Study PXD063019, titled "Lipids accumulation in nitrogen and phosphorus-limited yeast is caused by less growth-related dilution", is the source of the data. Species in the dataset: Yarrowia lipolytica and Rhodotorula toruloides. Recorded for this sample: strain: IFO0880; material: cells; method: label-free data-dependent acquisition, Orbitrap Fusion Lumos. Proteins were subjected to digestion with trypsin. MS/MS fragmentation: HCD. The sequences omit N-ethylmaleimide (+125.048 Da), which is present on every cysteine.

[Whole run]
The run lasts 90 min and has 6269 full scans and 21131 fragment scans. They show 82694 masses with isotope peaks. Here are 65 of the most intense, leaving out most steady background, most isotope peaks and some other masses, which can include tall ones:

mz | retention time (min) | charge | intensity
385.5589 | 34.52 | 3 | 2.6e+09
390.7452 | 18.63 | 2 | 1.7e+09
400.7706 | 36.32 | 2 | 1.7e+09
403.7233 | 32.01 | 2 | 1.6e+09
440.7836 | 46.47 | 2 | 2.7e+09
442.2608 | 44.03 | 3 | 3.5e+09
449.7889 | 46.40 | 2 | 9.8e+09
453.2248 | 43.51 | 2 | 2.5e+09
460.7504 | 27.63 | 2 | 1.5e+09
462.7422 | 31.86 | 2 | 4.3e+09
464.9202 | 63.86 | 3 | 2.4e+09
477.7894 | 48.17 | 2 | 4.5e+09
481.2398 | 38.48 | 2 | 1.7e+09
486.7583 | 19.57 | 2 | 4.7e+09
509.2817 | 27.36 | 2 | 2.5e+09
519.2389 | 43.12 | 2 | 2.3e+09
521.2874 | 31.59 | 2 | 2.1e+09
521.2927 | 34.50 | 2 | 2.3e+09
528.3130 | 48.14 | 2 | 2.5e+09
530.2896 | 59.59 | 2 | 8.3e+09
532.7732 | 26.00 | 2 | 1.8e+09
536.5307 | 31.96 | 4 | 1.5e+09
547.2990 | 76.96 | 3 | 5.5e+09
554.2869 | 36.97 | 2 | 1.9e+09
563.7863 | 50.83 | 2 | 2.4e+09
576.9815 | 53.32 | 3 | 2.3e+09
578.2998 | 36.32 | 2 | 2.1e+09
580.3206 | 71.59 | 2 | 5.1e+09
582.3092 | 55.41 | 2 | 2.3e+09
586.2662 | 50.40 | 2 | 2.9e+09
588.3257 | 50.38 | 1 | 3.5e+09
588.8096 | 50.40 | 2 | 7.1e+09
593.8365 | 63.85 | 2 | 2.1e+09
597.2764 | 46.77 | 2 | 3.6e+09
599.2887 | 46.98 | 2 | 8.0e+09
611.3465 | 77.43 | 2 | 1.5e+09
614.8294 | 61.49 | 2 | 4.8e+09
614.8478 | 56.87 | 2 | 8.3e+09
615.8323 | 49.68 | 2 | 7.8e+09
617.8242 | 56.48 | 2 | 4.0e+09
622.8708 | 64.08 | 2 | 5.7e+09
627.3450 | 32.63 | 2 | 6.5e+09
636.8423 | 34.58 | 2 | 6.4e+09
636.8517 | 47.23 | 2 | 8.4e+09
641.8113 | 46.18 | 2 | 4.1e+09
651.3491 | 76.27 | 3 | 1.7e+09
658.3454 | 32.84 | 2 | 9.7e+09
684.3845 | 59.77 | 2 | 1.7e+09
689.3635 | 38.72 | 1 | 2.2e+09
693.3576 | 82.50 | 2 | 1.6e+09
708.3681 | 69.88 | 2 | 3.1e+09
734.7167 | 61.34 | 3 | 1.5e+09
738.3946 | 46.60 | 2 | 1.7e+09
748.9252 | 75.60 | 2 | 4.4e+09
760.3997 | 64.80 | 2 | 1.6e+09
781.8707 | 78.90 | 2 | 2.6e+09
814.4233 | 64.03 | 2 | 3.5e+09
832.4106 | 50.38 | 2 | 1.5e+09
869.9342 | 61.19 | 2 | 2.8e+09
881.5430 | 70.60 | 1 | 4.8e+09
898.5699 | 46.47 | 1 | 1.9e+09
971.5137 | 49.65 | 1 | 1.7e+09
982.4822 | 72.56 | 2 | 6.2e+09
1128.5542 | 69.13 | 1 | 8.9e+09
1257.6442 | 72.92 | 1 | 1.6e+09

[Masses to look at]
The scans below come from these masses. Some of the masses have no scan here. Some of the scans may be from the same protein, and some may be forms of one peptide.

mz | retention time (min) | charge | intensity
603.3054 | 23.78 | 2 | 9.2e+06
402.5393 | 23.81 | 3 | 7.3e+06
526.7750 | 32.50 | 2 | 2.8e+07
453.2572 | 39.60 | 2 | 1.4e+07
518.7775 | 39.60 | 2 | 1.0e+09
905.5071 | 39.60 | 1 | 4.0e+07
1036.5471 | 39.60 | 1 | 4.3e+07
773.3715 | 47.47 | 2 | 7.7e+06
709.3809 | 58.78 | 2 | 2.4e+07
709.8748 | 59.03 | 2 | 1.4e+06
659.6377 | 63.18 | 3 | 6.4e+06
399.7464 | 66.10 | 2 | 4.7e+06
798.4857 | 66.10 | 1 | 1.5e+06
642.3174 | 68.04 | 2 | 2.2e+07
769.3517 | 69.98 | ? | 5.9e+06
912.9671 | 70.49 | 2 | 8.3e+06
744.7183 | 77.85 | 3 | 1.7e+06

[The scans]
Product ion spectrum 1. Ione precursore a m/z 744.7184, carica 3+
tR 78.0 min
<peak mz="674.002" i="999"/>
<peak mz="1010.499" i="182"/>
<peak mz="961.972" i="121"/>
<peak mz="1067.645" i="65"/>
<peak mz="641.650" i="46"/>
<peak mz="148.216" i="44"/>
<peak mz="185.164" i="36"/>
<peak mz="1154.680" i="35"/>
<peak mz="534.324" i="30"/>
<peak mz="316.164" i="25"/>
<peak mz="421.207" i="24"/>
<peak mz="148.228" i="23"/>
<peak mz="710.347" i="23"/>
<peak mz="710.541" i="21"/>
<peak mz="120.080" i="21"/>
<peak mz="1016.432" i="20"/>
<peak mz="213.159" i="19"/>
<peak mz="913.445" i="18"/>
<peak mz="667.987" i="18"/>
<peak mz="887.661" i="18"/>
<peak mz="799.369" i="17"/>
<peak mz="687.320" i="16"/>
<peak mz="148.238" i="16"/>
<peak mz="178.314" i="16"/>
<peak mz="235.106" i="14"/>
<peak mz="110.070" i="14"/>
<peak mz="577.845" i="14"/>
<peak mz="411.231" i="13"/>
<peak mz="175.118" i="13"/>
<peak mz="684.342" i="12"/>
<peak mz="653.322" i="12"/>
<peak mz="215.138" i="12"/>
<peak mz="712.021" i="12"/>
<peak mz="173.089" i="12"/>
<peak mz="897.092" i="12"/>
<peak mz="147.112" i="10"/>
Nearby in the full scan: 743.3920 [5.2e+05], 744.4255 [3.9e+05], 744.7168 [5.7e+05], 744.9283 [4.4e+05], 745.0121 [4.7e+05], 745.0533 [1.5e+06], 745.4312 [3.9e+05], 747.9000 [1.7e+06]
Identified fragments: 120.080 [immonium F] | 175.118 [y1] | 185.164 [a2] | 213.159 [b2] | 641.650 [y16 3+] | 653.322 [y5] | 674.002 [y17 3+] | 913.445 [y15 2+] | 961.972 [y16 2+] | 1010.499 [y17 2+]
Top candidate: IVPPEGWRPTFAIDTETFR
Probability: 90%

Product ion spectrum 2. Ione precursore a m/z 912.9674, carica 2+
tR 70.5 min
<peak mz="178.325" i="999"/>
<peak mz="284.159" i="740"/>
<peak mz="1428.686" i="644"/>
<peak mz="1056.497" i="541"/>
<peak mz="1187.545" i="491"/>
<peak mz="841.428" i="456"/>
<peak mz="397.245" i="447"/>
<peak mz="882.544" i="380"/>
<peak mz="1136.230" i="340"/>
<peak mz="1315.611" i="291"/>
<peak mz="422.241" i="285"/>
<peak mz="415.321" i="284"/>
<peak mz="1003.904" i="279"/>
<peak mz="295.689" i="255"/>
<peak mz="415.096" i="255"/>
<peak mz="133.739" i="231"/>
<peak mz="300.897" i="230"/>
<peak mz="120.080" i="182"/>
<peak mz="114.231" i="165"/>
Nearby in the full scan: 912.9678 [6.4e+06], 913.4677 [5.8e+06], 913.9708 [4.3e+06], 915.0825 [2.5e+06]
Identified fragments: 120.080 [immonium F] | 284.159 [b3] | 397.245 [b4] | 422.241 [y4] | 841.428 [y9] | 1056.497 [y11] | 1187.545 [y12] | 1315.611 [y13] | 1428.686 [y14]
Top candidate: SPVIIQMSQGGAAYFAGK
Probability: 90%

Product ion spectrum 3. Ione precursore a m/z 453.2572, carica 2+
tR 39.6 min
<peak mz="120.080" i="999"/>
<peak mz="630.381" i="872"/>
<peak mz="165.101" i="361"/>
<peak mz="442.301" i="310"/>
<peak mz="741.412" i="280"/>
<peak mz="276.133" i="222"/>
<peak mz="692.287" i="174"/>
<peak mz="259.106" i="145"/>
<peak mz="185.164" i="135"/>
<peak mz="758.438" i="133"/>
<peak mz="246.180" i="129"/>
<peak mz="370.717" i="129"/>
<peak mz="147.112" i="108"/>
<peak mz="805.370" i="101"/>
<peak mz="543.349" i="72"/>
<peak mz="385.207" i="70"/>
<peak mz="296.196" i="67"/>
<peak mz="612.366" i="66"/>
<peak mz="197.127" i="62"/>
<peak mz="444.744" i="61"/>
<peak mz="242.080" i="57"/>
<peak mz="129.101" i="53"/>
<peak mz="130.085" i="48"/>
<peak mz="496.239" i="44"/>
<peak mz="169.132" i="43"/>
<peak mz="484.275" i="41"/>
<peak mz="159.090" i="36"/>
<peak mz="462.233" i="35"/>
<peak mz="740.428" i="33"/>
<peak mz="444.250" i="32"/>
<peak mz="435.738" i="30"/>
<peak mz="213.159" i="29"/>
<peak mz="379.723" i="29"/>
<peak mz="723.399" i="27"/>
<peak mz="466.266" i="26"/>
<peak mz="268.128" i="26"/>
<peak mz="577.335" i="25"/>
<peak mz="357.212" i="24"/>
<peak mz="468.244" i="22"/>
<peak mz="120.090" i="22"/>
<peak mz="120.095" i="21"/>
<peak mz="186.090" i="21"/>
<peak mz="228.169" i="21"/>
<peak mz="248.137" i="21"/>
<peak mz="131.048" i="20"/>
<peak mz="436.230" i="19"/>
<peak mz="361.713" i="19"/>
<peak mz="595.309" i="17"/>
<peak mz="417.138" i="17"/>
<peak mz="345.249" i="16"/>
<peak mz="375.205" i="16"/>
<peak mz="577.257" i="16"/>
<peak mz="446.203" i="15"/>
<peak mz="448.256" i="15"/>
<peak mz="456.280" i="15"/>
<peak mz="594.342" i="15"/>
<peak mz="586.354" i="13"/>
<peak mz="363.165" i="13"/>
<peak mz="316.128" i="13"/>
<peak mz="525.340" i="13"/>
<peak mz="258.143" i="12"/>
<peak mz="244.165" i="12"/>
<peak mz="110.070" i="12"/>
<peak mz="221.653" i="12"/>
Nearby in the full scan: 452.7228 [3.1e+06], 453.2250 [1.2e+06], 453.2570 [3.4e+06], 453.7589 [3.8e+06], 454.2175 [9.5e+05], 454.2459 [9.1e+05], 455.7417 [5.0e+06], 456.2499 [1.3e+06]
Identified fragments: 120.080 [immonium F] | 129.101 [y1-H2O] | 130.085 [y1-NH3] | 147.112 [y1] | 169.132 [int. PV-CO] | 197.127 [int. PV] | 221.653 [y4 2+] | 228.169 [y2-H2O] | 246.180 [y2] | 248.137 [a2] | 259.106 [b2-NH3] | 276.133 [b2] | 296.196 [int. PVV] | 345.249 [y3] | 363.165 [b3] | 370.717 [y7-H2O 2+] | 379.723 [y7 2+] | 385.207 [int. STPV] | 442.301 [y4] | 444.250 [precursor-H2O 2+] | 444.744 [precursor-NH3 2+] | 446.203 [b4-H2O] | 525.340 [y5-H2O] | 543.349 [y5] | 612.366 [y6-H2O] | 630.381 [y6] | 740.428 [y7-H2O] | 741.412 [y7-NH3] | 758.438 [y7]
Top candidate: FQSTPVVK
Probability: 99%

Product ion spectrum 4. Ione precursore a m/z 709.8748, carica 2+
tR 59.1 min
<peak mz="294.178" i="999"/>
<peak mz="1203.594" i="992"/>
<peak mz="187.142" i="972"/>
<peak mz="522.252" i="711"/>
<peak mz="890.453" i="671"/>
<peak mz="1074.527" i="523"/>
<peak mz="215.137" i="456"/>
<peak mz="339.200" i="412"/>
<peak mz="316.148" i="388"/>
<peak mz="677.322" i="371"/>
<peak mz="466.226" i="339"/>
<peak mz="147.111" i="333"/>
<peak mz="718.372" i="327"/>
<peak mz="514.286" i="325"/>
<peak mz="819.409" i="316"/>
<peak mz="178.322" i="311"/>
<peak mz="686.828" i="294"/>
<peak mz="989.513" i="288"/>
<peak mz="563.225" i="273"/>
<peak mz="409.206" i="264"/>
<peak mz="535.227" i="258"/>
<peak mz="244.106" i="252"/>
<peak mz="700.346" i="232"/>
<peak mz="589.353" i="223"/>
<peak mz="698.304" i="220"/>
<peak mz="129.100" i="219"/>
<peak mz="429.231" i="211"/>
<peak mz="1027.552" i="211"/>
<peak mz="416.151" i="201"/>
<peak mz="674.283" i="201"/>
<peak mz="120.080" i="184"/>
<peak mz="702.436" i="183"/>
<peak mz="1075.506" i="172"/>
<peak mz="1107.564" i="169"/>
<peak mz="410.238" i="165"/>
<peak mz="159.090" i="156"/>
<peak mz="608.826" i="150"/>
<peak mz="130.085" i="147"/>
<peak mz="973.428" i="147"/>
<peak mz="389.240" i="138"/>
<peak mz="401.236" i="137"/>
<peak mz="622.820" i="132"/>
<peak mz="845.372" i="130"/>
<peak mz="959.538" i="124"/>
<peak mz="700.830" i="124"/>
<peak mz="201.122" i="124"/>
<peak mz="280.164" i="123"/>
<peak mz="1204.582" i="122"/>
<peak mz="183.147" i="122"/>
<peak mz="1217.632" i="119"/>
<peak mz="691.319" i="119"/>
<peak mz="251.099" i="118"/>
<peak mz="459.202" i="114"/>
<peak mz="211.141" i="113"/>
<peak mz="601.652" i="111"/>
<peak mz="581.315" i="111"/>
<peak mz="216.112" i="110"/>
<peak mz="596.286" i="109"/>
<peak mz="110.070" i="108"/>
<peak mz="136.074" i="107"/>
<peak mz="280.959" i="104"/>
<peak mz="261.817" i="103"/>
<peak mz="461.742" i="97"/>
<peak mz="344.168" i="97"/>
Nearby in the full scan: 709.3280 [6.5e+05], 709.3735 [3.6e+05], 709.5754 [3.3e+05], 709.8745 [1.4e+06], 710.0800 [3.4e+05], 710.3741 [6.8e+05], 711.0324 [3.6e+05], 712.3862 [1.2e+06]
Identified fragments: 129.100 [y1-H2O] | 130.085 [y1-NH3] | 136.074 [immonium Y] | 147.111 [y1] | 201.122 [b2] | 294.178 [int. PVP] | 316.148 [b3] | 401.236 [a4] | 429.231 [b4] | 522.252 [y4] | 718.372 [y6] | 890.453 [y8] | 989.513 [y9] | 1217.632 [y11]
Top candidate: LSDLVATPVPYDK selected as M+1
Probability: 90%

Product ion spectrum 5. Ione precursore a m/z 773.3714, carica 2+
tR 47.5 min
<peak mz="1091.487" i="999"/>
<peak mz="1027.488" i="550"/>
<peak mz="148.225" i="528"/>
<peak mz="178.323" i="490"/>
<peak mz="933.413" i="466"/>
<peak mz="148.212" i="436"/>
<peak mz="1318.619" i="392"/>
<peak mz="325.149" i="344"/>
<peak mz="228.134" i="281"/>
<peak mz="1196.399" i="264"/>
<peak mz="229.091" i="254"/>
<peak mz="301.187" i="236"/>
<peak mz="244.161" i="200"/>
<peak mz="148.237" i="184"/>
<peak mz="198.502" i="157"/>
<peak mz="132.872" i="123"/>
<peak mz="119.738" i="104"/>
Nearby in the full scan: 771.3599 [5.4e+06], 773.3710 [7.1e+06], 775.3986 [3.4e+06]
Identified fragments: 228.134 [b2] | 229.091 [int. NGG] | 244.161 [y2] | 301.187 [y3] | 325.149 [b4-NH3] | 933.413 [y8] | 1027.488 [y10-CH4SO] | 1091.487 [y10] | 1318.619 [y13]
Top candidate: LNGGLGTTM[+15.9949]GCVGPK
Probability: 90%

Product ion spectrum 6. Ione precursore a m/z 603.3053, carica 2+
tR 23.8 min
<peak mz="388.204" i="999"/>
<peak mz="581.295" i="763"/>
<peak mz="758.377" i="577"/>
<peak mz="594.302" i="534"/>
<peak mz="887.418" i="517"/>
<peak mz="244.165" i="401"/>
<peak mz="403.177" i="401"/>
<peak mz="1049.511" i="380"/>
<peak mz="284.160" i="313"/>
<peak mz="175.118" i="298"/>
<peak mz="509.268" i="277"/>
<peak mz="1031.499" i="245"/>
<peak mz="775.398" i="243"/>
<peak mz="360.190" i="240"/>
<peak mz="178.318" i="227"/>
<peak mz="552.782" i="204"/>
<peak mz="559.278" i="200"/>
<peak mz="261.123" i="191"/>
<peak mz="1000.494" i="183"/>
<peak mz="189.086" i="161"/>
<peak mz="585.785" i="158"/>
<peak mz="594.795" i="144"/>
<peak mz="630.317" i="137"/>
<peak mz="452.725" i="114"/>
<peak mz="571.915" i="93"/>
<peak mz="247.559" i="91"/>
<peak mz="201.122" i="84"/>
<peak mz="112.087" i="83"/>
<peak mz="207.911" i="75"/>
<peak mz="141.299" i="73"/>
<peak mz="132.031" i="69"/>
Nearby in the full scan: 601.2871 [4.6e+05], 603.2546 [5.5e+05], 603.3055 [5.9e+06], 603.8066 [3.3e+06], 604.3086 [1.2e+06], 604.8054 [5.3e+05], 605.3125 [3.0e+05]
Identified fragments: 112.087 [immonium R-NH3] | 175.118 [y1] | 189.086 [b2] | 201.122 [int. SL] | 284.160 [b3-H2O] | 388.204 [y7 2+] | 452.725 [y8 2+] | 509.268 [y9 2+] | 552.782 [y10 2+] | 559.278 [b6] | 594.302 [precursor-H2O 2+] | 594.795 [precursor-NH3 2+] | 630.317 [b7] | 758.377 [y7-NH3] | 775.398 [y7] | 887.418 [y8-NH3] | 1000.494 [y9-NH3] | 1031.499 [b10]
Top candidate: TSLEGAAMNRR
Probability: 99%

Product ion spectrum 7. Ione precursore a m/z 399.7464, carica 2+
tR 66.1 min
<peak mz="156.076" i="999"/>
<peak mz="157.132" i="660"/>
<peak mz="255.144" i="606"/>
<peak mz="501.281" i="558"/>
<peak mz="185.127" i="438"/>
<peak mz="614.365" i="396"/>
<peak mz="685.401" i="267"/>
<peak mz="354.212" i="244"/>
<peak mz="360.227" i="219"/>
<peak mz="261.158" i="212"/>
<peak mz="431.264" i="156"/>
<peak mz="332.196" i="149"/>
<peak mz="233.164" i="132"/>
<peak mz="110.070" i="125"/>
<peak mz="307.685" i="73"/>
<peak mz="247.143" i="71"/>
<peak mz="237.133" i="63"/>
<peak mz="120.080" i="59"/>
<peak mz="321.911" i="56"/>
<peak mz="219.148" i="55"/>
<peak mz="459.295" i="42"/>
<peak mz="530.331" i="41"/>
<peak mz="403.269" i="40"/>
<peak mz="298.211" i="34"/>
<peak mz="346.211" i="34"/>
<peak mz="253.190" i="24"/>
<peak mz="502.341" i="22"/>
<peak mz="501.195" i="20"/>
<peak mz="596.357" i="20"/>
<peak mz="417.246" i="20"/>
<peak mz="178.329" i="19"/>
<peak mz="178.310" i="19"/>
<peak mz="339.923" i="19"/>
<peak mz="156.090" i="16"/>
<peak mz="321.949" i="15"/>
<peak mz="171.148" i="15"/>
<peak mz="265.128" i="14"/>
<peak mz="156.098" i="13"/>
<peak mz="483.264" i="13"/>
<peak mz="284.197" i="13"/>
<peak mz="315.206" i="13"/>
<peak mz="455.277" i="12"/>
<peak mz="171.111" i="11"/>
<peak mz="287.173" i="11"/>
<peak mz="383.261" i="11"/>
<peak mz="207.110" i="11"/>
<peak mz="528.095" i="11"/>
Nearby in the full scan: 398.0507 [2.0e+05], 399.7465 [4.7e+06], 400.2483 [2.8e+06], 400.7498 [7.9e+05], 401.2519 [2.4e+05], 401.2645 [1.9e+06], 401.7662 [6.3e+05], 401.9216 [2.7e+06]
Identified fragments: 110.070 [immonium H] | 120.080 [immonium F] | 156.076 [y1] | 157.132 [a2] | 185.127 [b2] | 219.148 [int. FV-CO] | 233.164 [int. IF-CO] | 237.133 [y2-H2O] | 247.143 [int. FV] | 255.144 [y2] | 261.158 [int. IF] | 298.211 [b3] | 307.685 [y5 2+] | 332.196 [int. AIF] | 346.211 [int. FVV] | 354.212 [y3] | 360.227 [int. IFV] | 431.264 [int. AIFV] | 459.295 [int. IFVV] | 501.281 [y4] | 614.365 [y5] | 685.401 [y6]
Top candidate: LAIFVVH
Probability: 99%

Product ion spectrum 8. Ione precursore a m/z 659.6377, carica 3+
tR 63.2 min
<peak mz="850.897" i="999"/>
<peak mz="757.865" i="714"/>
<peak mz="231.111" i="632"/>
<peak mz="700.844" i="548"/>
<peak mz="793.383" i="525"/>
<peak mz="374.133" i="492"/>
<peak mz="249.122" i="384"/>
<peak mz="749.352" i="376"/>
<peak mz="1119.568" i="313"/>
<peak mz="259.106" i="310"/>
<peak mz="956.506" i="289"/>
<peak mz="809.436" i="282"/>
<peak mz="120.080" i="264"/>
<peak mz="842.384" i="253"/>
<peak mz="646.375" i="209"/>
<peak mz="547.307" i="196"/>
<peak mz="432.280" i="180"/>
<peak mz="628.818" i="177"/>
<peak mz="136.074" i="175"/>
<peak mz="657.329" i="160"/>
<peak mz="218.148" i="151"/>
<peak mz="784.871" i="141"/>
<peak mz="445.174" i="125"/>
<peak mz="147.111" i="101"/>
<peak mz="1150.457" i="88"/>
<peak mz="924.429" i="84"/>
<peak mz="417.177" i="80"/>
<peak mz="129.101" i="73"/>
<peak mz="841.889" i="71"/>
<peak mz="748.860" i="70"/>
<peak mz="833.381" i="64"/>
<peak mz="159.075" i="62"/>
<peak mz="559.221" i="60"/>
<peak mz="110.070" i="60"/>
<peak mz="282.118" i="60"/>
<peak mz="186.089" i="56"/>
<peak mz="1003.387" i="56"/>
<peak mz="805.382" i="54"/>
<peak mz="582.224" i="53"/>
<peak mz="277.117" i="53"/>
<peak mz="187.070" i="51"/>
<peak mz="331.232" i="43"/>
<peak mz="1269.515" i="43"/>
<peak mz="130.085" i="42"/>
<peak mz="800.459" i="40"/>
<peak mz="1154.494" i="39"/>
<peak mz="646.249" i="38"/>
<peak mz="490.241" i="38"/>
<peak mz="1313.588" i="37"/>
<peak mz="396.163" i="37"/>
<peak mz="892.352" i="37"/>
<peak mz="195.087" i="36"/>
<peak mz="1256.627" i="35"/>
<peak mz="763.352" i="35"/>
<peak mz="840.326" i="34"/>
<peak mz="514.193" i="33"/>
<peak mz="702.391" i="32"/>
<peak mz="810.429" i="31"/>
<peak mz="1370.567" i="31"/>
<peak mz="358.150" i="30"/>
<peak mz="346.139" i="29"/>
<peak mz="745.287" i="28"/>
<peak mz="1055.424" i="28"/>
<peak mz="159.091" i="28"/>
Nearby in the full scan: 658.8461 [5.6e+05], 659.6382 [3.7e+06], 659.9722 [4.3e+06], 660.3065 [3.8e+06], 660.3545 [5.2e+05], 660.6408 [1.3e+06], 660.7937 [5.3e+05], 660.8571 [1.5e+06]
Identified fragments: 110.070 [immonium H] | 120.080 [immonium F] | 129.101 [y1-H2O] | 130.085 [y1-NH3] | 136.074 [immonium Y] | 147.111 [y1] | 159.075 [int. DA-CO] | 186.089 [int. AN] | 187.070 [int. DA] | 195.087 [int. GH] | 218.148 [y2] | 249.122 [a2] | 259.106 [b2-H2O] | 277.117 [b2] | 282.118 [int. SGH] | 331.232 [y3] | 358.150 [int. GHY] | 374.133 [b3-H2O] | 396.163 [int. NSGH] | 432.280 [y4] | 445.174 [b4-H2O] | 547.307 [y5] | 628.818 [y10 2+] | 646.249 [b6-H2O] | 646.375 [y6] | 657.329 [y11 2+] | 700.844 [y12 2+] | 748.860 [y13-H2O 2+] | 749.352 [y13-NH3 2+] | 757.865 [y13 2+] | 784.871 [y14-NH3 2+] | 793.383 [y14 2+] | 809.436 [y7] | 840.326 [b8-H2O] | 841.889 [y15-H2O 2+] | 842.384 [y15-NH3 2+] | 850.897 [y15 2+] | 924.429 [y16 2+] | 956.506 [y8] | 1003.387 [b9-H2O] | 1119.568 [y9] | 1150.457 [b10-H2O] | 1256.627 [y10]
Top candidate: EFDANSGHYFYVDTLAK
Probability: 99%

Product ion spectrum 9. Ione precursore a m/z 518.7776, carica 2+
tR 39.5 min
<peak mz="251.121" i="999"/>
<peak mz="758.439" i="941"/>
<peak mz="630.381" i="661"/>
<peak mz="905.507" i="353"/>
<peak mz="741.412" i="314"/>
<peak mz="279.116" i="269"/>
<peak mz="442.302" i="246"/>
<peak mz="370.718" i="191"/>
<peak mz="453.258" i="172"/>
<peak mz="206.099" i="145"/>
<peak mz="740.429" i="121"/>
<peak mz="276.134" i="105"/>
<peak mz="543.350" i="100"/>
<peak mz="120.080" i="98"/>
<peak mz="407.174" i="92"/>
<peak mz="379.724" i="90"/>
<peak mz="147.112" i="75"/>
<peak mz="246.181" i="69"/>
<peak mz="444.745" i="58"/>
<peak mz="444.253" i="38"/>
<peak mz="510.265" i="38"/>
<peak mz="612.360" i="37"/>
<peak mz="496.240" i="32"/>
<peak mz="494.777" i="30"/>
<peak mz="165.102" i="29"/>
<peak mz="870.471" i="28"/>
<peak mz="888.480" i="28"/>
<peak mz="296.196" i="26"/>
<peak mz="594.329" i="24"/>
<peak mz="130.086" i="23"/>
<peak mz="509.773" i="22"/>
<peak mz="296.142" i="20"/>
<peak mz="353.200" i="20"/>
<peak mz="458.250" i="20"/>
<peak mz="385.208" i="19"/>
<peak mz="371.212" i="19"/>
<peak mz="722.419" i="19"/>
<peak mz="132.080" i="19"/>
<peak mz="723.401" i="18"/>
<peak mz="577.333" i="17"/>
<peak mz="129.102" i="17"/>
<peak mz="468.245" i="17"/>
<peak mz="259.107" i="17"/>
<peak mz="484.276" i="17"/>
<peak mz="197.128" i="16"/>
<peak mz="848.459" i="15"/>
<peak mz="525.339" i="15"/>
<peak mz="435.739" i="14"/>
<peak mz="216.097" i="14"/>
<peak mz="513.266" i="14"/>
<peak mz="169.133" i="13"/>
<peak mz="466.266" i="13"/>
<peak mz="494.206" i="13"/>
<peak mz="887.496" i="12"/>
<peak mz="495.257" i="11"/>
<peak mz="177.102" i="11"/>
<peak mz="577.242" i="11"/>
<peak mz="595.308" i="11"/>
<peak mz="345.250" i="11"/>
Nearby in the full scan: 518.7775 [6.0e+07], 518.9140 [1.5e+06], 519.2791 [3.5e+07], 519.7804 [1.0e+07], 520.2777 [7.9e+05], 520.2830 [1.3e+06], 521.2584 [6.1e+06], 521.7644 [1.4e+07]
Relative to scan 3, the neutral mass is about 131.04 Da heavier. The two peak together, so the shorter may have broken off the longer in the ion source. Recurring here: that scan's y1, y2, y3, y4, y5, y6, y7 and y7 2+. Shifted by that mass: scan 3's b2 to 407.174 (b3 here), b3 to 494.206 (b4 here).
Identified fragments: 120.080 [immonium F] | 129.102 [y1-H2O] | 130.086 [y1-NH3] | 147.112 [y1] | 169.133 [int. PV-CO] | 197.128 [int. PV] | 216.097 [int. QS] | 246.181 [y2] | 251.121 [a2] | 276.134 [int. FQ] | 279.116 [b2] | 296.196 [int. PVV] | 345.250 [y3] | 370.718 [y7-H2O 2+] | 371.212 [y7-NH3 2+] | 379.724 [y7 2+] | 385.208 [int. STPV] | 407.174 [b3] | 442.302 [y4] | 444.253 [y8-H2O 2+] | 444.745 [y8-NH3 2+] | 453.258 [y8 2+] | 494.206 [b4] | 509.773 [precursor-H2O 2+] | 510.265 [precursor-NH3 2+] | 525.339 [y5-H2O] | 543.350 [y5] | 577.242 [b5-H2O] | 630.381 [y6] | 740.429 [y7-H2O] | 741.412 [y7-NH3] | 758.439 [y7] | 887.496 [y8-H2O] | 888.480 [y8-NH3] | 905.507 [y8]
Top candidate: MFQSTPVVK
Probability: 99%

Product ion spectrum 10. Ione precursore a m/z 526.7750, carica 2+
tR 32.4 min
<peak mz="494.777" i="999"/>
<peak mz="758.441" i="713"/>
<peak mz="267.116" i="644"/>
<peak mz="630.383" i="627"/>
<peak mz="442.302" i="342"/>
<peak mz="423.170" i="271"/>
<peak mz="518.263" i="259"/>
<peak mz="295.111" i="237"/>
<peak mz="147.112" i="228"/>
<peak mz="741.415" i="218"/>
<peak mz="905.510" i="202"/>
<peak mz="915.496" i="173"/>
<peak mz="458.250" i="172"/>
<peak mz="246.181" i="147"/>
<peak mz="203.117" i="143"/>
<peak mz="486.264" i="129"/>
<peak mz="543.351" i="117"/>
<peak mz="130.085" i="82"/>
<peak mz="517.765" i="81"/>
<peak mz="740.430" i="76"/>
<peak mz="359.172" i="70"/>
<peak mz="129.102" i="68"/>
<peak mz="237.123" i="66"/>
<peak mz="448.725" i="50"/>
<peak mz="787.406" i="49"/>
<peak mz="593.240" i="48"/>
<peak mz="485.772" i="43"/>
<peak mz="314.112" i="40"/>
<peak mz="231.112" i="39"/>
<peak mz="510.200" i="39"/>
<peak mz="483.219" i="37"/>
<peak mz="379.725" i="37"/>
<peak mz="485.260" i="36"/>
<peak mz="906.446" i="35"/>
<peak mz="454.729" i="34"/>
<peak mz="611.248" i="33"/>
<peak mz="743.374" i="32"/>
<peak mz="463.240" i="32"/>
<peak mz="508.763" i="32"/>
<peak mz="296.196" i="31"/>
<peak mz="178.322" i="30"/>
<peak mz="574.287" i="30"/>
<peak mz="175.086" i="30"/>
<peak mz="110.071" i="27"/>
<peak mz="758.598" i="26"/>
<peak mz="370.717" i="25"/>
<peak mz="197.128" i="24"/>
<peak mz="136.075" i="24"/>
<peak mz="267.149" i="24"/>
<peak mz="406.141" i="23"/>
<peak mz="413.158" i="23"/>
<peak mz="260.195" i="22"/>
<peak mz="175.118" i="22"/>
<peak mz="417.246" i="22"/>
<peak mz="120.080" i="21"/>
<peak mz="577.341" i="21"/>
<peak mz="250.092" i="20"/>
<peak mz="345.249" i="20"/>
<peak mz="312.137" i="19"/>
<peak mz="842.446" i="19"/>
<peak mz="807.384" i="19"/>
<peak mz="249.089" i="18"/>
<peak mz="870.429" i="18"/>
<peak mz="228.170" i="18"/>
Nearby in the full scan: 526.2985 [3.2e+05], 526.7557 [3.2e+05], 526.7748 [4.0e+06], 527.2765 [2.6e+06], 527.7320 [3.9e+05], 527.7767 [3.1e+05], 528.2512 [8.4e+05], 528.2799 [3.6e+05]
Relative to scan 9, this peptide measures about 15.99 Da heavier. The peaks in common include that scan's y2, y3, y4, y5, y6, y7, y7 2+ and y8. Shifted by that mass: that scan's b2 to 295.111, b3 to 423.170, b4 to 510.200.
Identified fragments: 120.080 [immonium F] | 129.102 [y1-H2O] | 130.085 [y1-NH3] | 147.112 [y1] | 197.128 [int. PV] | 228.170 [y2-H2O] | 231.112 [b2-CH4SO] | 246.181 [y2] | 267.116 [a2] | 295.111 [b2] | 296.196 [int. PVV] | 345.249 [y3] | 359.172 [b3-CH4SO] | 370.717 [y7-H2O 2+] | 379.725 [y7 2+] | 406.141 [b3-NH3] | 423.170 [b3] | 442.302 [y4] | 494.777 [precursor-CH4SO 2+] | 510.200 [b4] | 518.263 [precursor-NH3 2+] | 543.351 [y5] | 593.240 [b5-H2O] | 611.248 [b5] | 630.383 [y6] | 740.430 [y7-H2O] | 741.415 [y7-NH3] | 743.374 [b7-CH4SO] | 758.441 [y7] | 842.446 [b8-CH4SO] | 905.510 [y8] | 906.446 [b8]
Top candidate: M[+15.9949]FQSTPVVK
Probability: 99%

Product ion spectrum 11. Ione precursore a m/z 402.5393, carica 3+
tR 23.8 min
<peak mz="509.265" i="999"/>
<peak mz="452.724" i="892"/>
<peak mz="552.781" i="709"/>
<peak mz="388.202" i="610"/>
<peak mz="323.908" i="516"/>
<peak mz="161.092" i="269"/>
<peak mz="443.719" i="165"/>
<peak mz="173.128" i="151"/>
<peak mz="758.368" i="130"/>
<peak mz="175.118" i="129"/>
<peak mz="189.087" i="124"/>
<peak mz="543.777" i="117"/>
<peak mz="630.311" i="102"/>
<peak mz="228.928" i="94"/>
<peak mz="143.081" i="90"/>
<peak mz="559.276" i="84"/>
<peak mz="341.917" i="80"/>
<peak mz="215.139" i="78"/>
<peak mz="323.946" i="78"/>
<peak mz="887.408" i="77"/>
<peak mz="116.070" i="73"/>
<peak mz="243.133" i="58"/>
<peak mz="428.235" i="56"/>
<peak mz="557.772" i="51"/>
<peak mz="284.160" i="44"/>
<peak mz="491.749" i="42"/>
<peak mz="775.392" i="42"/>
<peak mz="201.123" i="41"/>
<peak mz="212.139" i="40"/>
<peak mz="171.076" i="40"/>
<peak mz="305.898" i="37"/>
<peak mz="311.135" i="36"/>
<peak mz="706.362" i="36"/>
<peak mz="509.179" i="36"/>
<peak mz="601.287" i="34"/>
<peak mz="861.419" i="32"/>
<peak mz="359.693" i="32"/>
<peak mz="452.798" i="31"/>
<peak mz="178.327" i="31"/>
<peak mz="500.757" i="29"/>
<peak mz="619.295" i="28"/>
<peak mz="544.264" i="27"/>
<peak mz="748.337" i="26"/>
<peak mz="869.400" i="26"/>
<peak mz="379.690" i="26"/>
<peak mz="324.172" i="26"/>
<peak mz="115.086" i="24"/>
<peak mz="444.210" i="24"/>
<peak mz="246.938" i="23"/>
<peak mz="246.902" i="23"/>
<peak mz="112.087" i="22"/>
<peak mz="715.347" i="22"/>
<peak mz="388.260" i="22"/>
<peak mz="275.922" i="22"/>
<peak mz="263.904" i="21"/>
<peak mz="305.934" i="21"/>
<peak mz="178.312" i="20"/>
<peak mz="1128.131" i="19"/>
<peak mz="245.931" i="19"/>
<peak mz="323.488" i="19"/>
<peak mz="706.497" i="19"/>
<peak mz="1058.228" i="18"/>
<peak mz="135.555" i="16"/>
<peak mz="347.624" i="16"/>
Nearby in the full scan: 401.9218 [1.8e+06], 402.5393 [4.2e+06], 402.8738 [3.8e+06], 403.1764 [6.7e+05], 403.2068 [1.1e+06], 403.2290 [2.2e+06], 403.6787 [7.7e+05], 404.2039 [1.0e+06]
The same neutral mass as scan 6, at another charge and at about the same time. Recurring here: scan 6's b6, b7, y1, y7, y7 2+, y8 2+, y9 2+ and y10 2+.
Identified fragments: 112.087 [immonium R-NH3] | 115.086 [int. AA-CO] | 143.081 [int. AA] | 161.092 [a2] | 171.076 [b2-H2O] | 173.128 [int. SL-CO] | 175.118 [y1] | 189.087 [b2] | 201.123 [int. SL] | 215.139 [int. LE-CO] | 243.133 [int. LE] | 284.160 [b3-H2O] | 324.172 [y5 2+] | 359.693 [y6 2+] | 379.690 [y7-NH3 2+] | 388.202 [y7 2+] | 428.235 [y3-NH3] | 443.719 [y8-H2O 2+] | 444.210 [y8-NH3 2+] | 452.724 [y8 2+] | 500.757 [y9-NH3 2+] | 509.265 [y9 2+] | 543.777 [y10-H2O 2+] | 544.264 [y10-NH3 2+] | 552.781 [y10 2+] | 559.276 [b6] | 630.311 [b7] | 758.368 [y7-NH3] | 775.392 [y7] | 887.408 [y8-NH3]
Top candidate: TSLEGAAMNRR
Probability: 99%

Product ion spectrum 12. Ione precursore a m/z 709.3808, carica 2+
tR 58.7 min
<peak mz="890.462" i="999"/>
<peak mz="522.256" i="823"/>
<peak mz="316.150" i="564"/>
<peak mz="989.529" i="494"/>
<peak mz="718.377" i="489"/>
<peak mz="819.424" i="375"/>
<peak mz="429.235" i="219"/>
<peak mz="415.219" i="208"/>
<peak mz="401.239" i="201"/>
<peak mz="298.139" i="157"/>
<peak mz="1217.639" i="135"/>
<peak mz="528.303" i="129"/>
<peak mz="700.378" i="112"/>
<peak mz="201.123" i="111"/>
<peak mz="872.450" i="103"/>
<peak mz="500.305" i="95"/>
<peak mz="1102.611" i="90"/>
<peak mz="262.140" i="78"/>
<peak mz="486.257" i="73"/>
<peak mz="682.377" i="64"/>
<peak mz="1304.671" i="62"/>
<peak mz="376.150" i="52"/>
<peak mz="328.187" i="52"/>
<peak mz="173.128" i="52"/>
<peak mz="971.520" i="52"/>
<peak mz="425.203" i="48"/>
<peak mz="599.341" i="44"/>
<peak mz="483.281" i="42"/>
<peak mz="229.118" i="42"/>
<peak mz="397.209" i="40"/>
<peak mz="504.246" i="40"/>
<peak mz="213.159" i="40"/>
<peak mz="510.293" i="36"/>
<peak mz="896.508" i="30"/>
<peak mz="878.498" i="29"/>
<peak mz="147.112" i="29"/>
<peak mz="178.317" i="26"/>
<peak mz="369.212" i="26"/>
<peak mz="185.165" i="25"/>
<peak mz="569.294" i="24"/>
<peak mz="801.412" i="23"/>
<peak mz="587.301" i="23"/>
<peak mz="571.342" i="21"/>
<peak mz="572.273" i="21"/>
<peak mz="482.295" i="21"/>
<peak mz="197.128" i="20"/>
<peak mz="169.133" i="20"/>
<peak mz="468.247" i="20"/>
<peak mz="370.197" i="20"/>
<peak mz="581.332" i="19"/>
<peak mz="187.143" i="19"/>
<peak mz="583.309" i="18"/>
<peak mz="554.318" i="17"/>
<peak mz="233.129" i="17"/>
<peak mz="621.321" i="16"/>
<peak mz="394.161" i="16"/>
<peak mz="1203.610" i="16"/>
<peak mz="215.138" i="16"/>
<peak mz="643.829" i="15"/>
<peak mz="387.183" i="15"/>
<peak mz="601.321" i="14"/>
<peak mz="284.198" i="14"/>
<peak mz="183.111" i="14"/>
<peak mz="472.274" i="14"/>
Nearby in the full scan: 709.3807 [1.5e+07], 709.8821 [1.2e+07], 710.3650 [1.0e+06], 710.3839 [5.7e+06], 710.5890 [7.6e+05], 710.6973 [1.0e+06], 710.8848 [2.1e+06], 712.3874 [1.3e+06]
Identified fragments: 147.112 [y1] | 169.133 [int. PV-CO] | 173.128 [a2] | 183.111 [b2-H2O] | 185.165 [int. LV-CO] | 197.128 [int. PV] | 201.123 [b2] | 213.159 [int. LV] | 229.118 [int. DL] | 262.140 [y2] | 284.198 [int. LVA] | 298.139 [b3-H2O] | 316.150 [b3] | 328.187 [int. DLV] | 369.212 [int. VATP] | 376.150 [int. PYD] | 401.239 [a4] | 415.219 [int. SDLV] | 425.203 [y3] | 429.235 [b4] | 500.305 [a5] | 504.246 [y4-H2O] | 510.293 [b5-H2O] | 522.256 [y4] | 528.303 [b5] | 571.342 [a6] | 572.273 [int. PVPYD] | 581.332 [b6-H2O] | 599.341 [b6] | 621.321 [y5] | 643.829 [y12-H2O 2+] | 682.377 [b7-H2O] | 718.377 [y6] | 801.412 [y7-H2O] | 819.424 [y7] | 872.450 [y8-H2O] | 878.498 [b9-H2O] | 890.462 [y8] | 896.508 [b9] | 971.520 [y9-H2O] | 989.529 [y9] | 1102.611 [y10] | 1217.639 [y11] | 1304.671 [y12]
Top candidate: LSDLVATPVPYDK
Probability: 99%

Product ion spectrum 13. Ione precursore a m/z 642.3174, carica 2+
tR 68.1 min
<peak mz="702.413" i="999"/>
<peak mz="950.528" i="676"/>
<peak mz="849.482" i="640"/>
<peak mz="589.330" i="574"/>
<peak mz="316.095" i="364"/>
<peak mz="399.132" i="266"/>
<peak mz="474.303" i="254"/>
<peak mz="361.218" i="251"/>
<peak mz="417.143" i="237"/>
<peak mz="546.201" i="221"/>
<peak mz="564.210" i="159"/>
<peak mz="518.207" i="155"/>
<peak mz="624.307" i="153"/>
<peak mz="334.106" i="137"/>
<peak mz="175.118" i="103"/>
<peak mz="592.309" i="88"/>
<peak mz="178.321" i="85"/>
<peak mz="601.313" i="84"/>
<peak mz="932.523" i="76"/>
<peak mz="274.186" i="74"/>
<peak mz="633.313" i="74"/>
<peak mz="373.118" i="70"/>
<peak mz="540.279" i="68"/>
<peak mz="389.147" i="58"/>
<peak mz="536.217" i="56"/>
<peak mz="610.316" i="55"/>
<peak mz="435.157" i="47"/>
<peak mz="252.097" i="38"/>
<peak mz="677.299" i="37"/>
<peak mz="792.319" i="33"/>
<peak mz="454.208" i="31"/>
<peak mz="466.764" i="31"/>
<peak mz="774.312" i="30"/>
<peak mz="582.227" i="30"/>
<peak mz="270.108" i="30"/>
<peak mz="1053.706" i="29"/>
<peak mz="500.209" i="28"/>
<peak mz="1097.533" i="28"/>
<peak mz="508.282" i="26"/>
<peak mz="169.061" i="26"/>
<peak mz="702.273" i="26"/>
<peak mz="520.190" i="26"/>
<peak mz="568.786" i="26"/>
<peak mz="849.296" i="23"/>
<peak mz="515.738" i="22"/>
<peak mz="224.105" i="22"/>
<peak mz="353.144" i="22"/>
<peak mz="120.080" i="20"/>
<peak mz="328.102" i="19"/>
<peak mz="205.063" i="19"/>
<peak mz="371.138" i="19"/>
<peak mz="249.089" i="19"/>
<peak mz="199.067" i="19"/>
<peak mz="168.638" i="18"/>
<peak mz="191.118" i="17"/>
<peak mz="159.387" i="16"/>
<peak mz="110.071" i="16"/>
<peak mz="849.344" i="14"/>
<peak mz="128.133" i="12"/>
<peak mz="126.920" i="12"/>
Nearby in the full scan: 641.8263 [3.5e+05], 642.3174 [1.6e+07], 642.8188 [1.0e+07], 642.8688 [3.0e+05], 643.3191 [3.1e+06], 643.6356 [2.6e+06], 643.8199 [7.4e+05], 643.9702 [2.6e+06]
Identified fragments: 120.080 [immonium F] | 169.061 [b2-H2O] | 175.118 [y1] | 205.063 [int. GM[+15.9949]] | 249.089 [int. M[+15.9949]T] | 270.108 [b3-CH4SO] | 274.186 [y2] | 316.095 [b3-H2O] | 334.106 [b3] | 361.218 [y3] | 417.143 [b4-H2O] | 435.157 [b4] | 466.764 [y8-H2O 2+] | 474.303 [y4] | 540.279 [y9-H2O 2+] | 564.210 [b5-H2O] | 568.786 [y10-H2O 2+] | 582.227 [b5] | 589.330 [y5] | 610.316 [precursor-CH4SO 2+] | 633.313 [precursor-H2O 2+] | 677.299 [b6-H2O] | 702.413 [y6] | 792.319 [b7-H2O] | 849.482 [y7] | 932.523 [y8-H2O] | 950.528 [y8]
Top candidate: EGM[+15.9949]TFLDLSVR
Probability: 99%

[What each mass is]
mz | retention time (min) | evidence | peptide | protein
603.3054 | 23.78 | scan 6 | TSLEGAAMNRR | UTP--glucose-1-phosphate uridylyltransferase (A0A0K3CVX1)
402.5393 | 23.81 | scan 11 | TSLEGAAMNRR | UTP--glucose-1-phosphate uridylyltransferase (A0A0K3CVX1)
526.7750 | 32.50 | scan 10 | M[+15.9949]FQSTPVVK | UTP--glucose-1-phosphate uridylyltransferase (A0A0K3CVX1)
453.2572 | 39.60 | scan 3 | FQSTPVVK | UTP--glucose-1-phosphate uridylyltransferase (A0A0K3CVX1)
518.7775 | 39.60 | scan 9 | MFQSTPVVK | UTP--glucose-1-phosphate uridylyltransferase (A0A0K3CVX1)
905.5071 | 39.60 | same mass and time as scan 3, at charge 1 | FQSTPVVK | UTP--glucose-1-phosphate uridylyltransferase (A0A0K3CVX1)
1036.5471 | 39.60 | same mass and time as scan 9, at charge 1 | MFQSTPVVK | UTP--glucose-1-phosphate uridylyltransferase (A0A0K3CVX1)
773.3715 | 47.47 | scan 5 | LNGGLGTTM[+15.9949]GCVGPK | UTP--glucose-1-phosphate uridylyltransferase (A0A0K3CVX1)
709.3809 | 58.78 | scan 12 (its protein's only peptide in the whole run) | LSDLVATPVPYDK | BY PROTMAP: gi|472586702|gb|EMS24221.1| kinetochore protein Mis12/MTW1 [Rhodosporidium toruloides NP11] gi|647398115|emb|CDR41742.1| RHTO0S06e05336g1_1 [Rhodosporidium toruloides] (A0A0K3CFV3) (rests on one peptide)
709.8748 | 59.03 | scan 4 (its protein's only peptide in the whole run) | LSDLVATPVPYDK selected as M+1 | BY PROTMAP: gi|472586702|gb|EMS24221.1| kinetochore protein Mis12/MTW1 [Rhodosporidium toruloides NP11] gi|647398115|emb|CDR41742.1| RHTO0S06e05336g1_1 [Rhodosporidium toruloides] (A0A0K3CFV3) (rests on one peptide)
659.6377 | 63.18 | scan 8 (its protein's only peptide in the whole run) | EFDANSGHYFYVDTLAK | WW/Rsp5/WWP domain containing protein (A0A511KJ90) (rests on one peptide)
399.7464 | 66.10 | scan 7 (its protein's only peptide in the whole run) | LAIFVVH | Xanthine phosphoribosyltransferase 1 (A0A2T0AG99) (rests on one peptide)
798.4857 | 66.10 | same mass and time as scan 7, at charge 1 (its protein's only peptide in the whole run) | LAIFVVH | Xanthine phosphoribosyltransferase 1 (A0A2T0AG99) (rests on one peptide)
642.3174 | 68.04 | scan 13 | EGM[+15.9949]TFLDLSVR | UTP--glucose-1-phosphate uridylyltransferase (A0A0K3CVX1)
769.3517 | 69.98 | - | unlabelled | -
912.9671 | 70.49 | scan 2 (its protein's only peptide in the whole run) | SPVIIQMSQGGAAYFAGK | Fructose-bisphosphate aldolase (A0A1H6Q381) (rests on one peptide)
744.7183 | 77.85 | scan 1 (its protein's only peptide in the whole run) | IVPPEGWRPTFAIDTETFR | [histone H3]-trimethyl-L-lysine(4) demethylase (A0A0K3CE53) (rests on one peptide)

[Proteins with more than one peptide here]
- Scans 3, 5, 6, 9, 10, 11 and 13: 5 peptides of UTP--glucose-1-phosphate uridylyltransferase (FGENESH: predicted gene_17.195, A0A0K3CVX1). These scans cover residues 108-122, 129-139, 411-419 and 809-819 of its 1046 residues.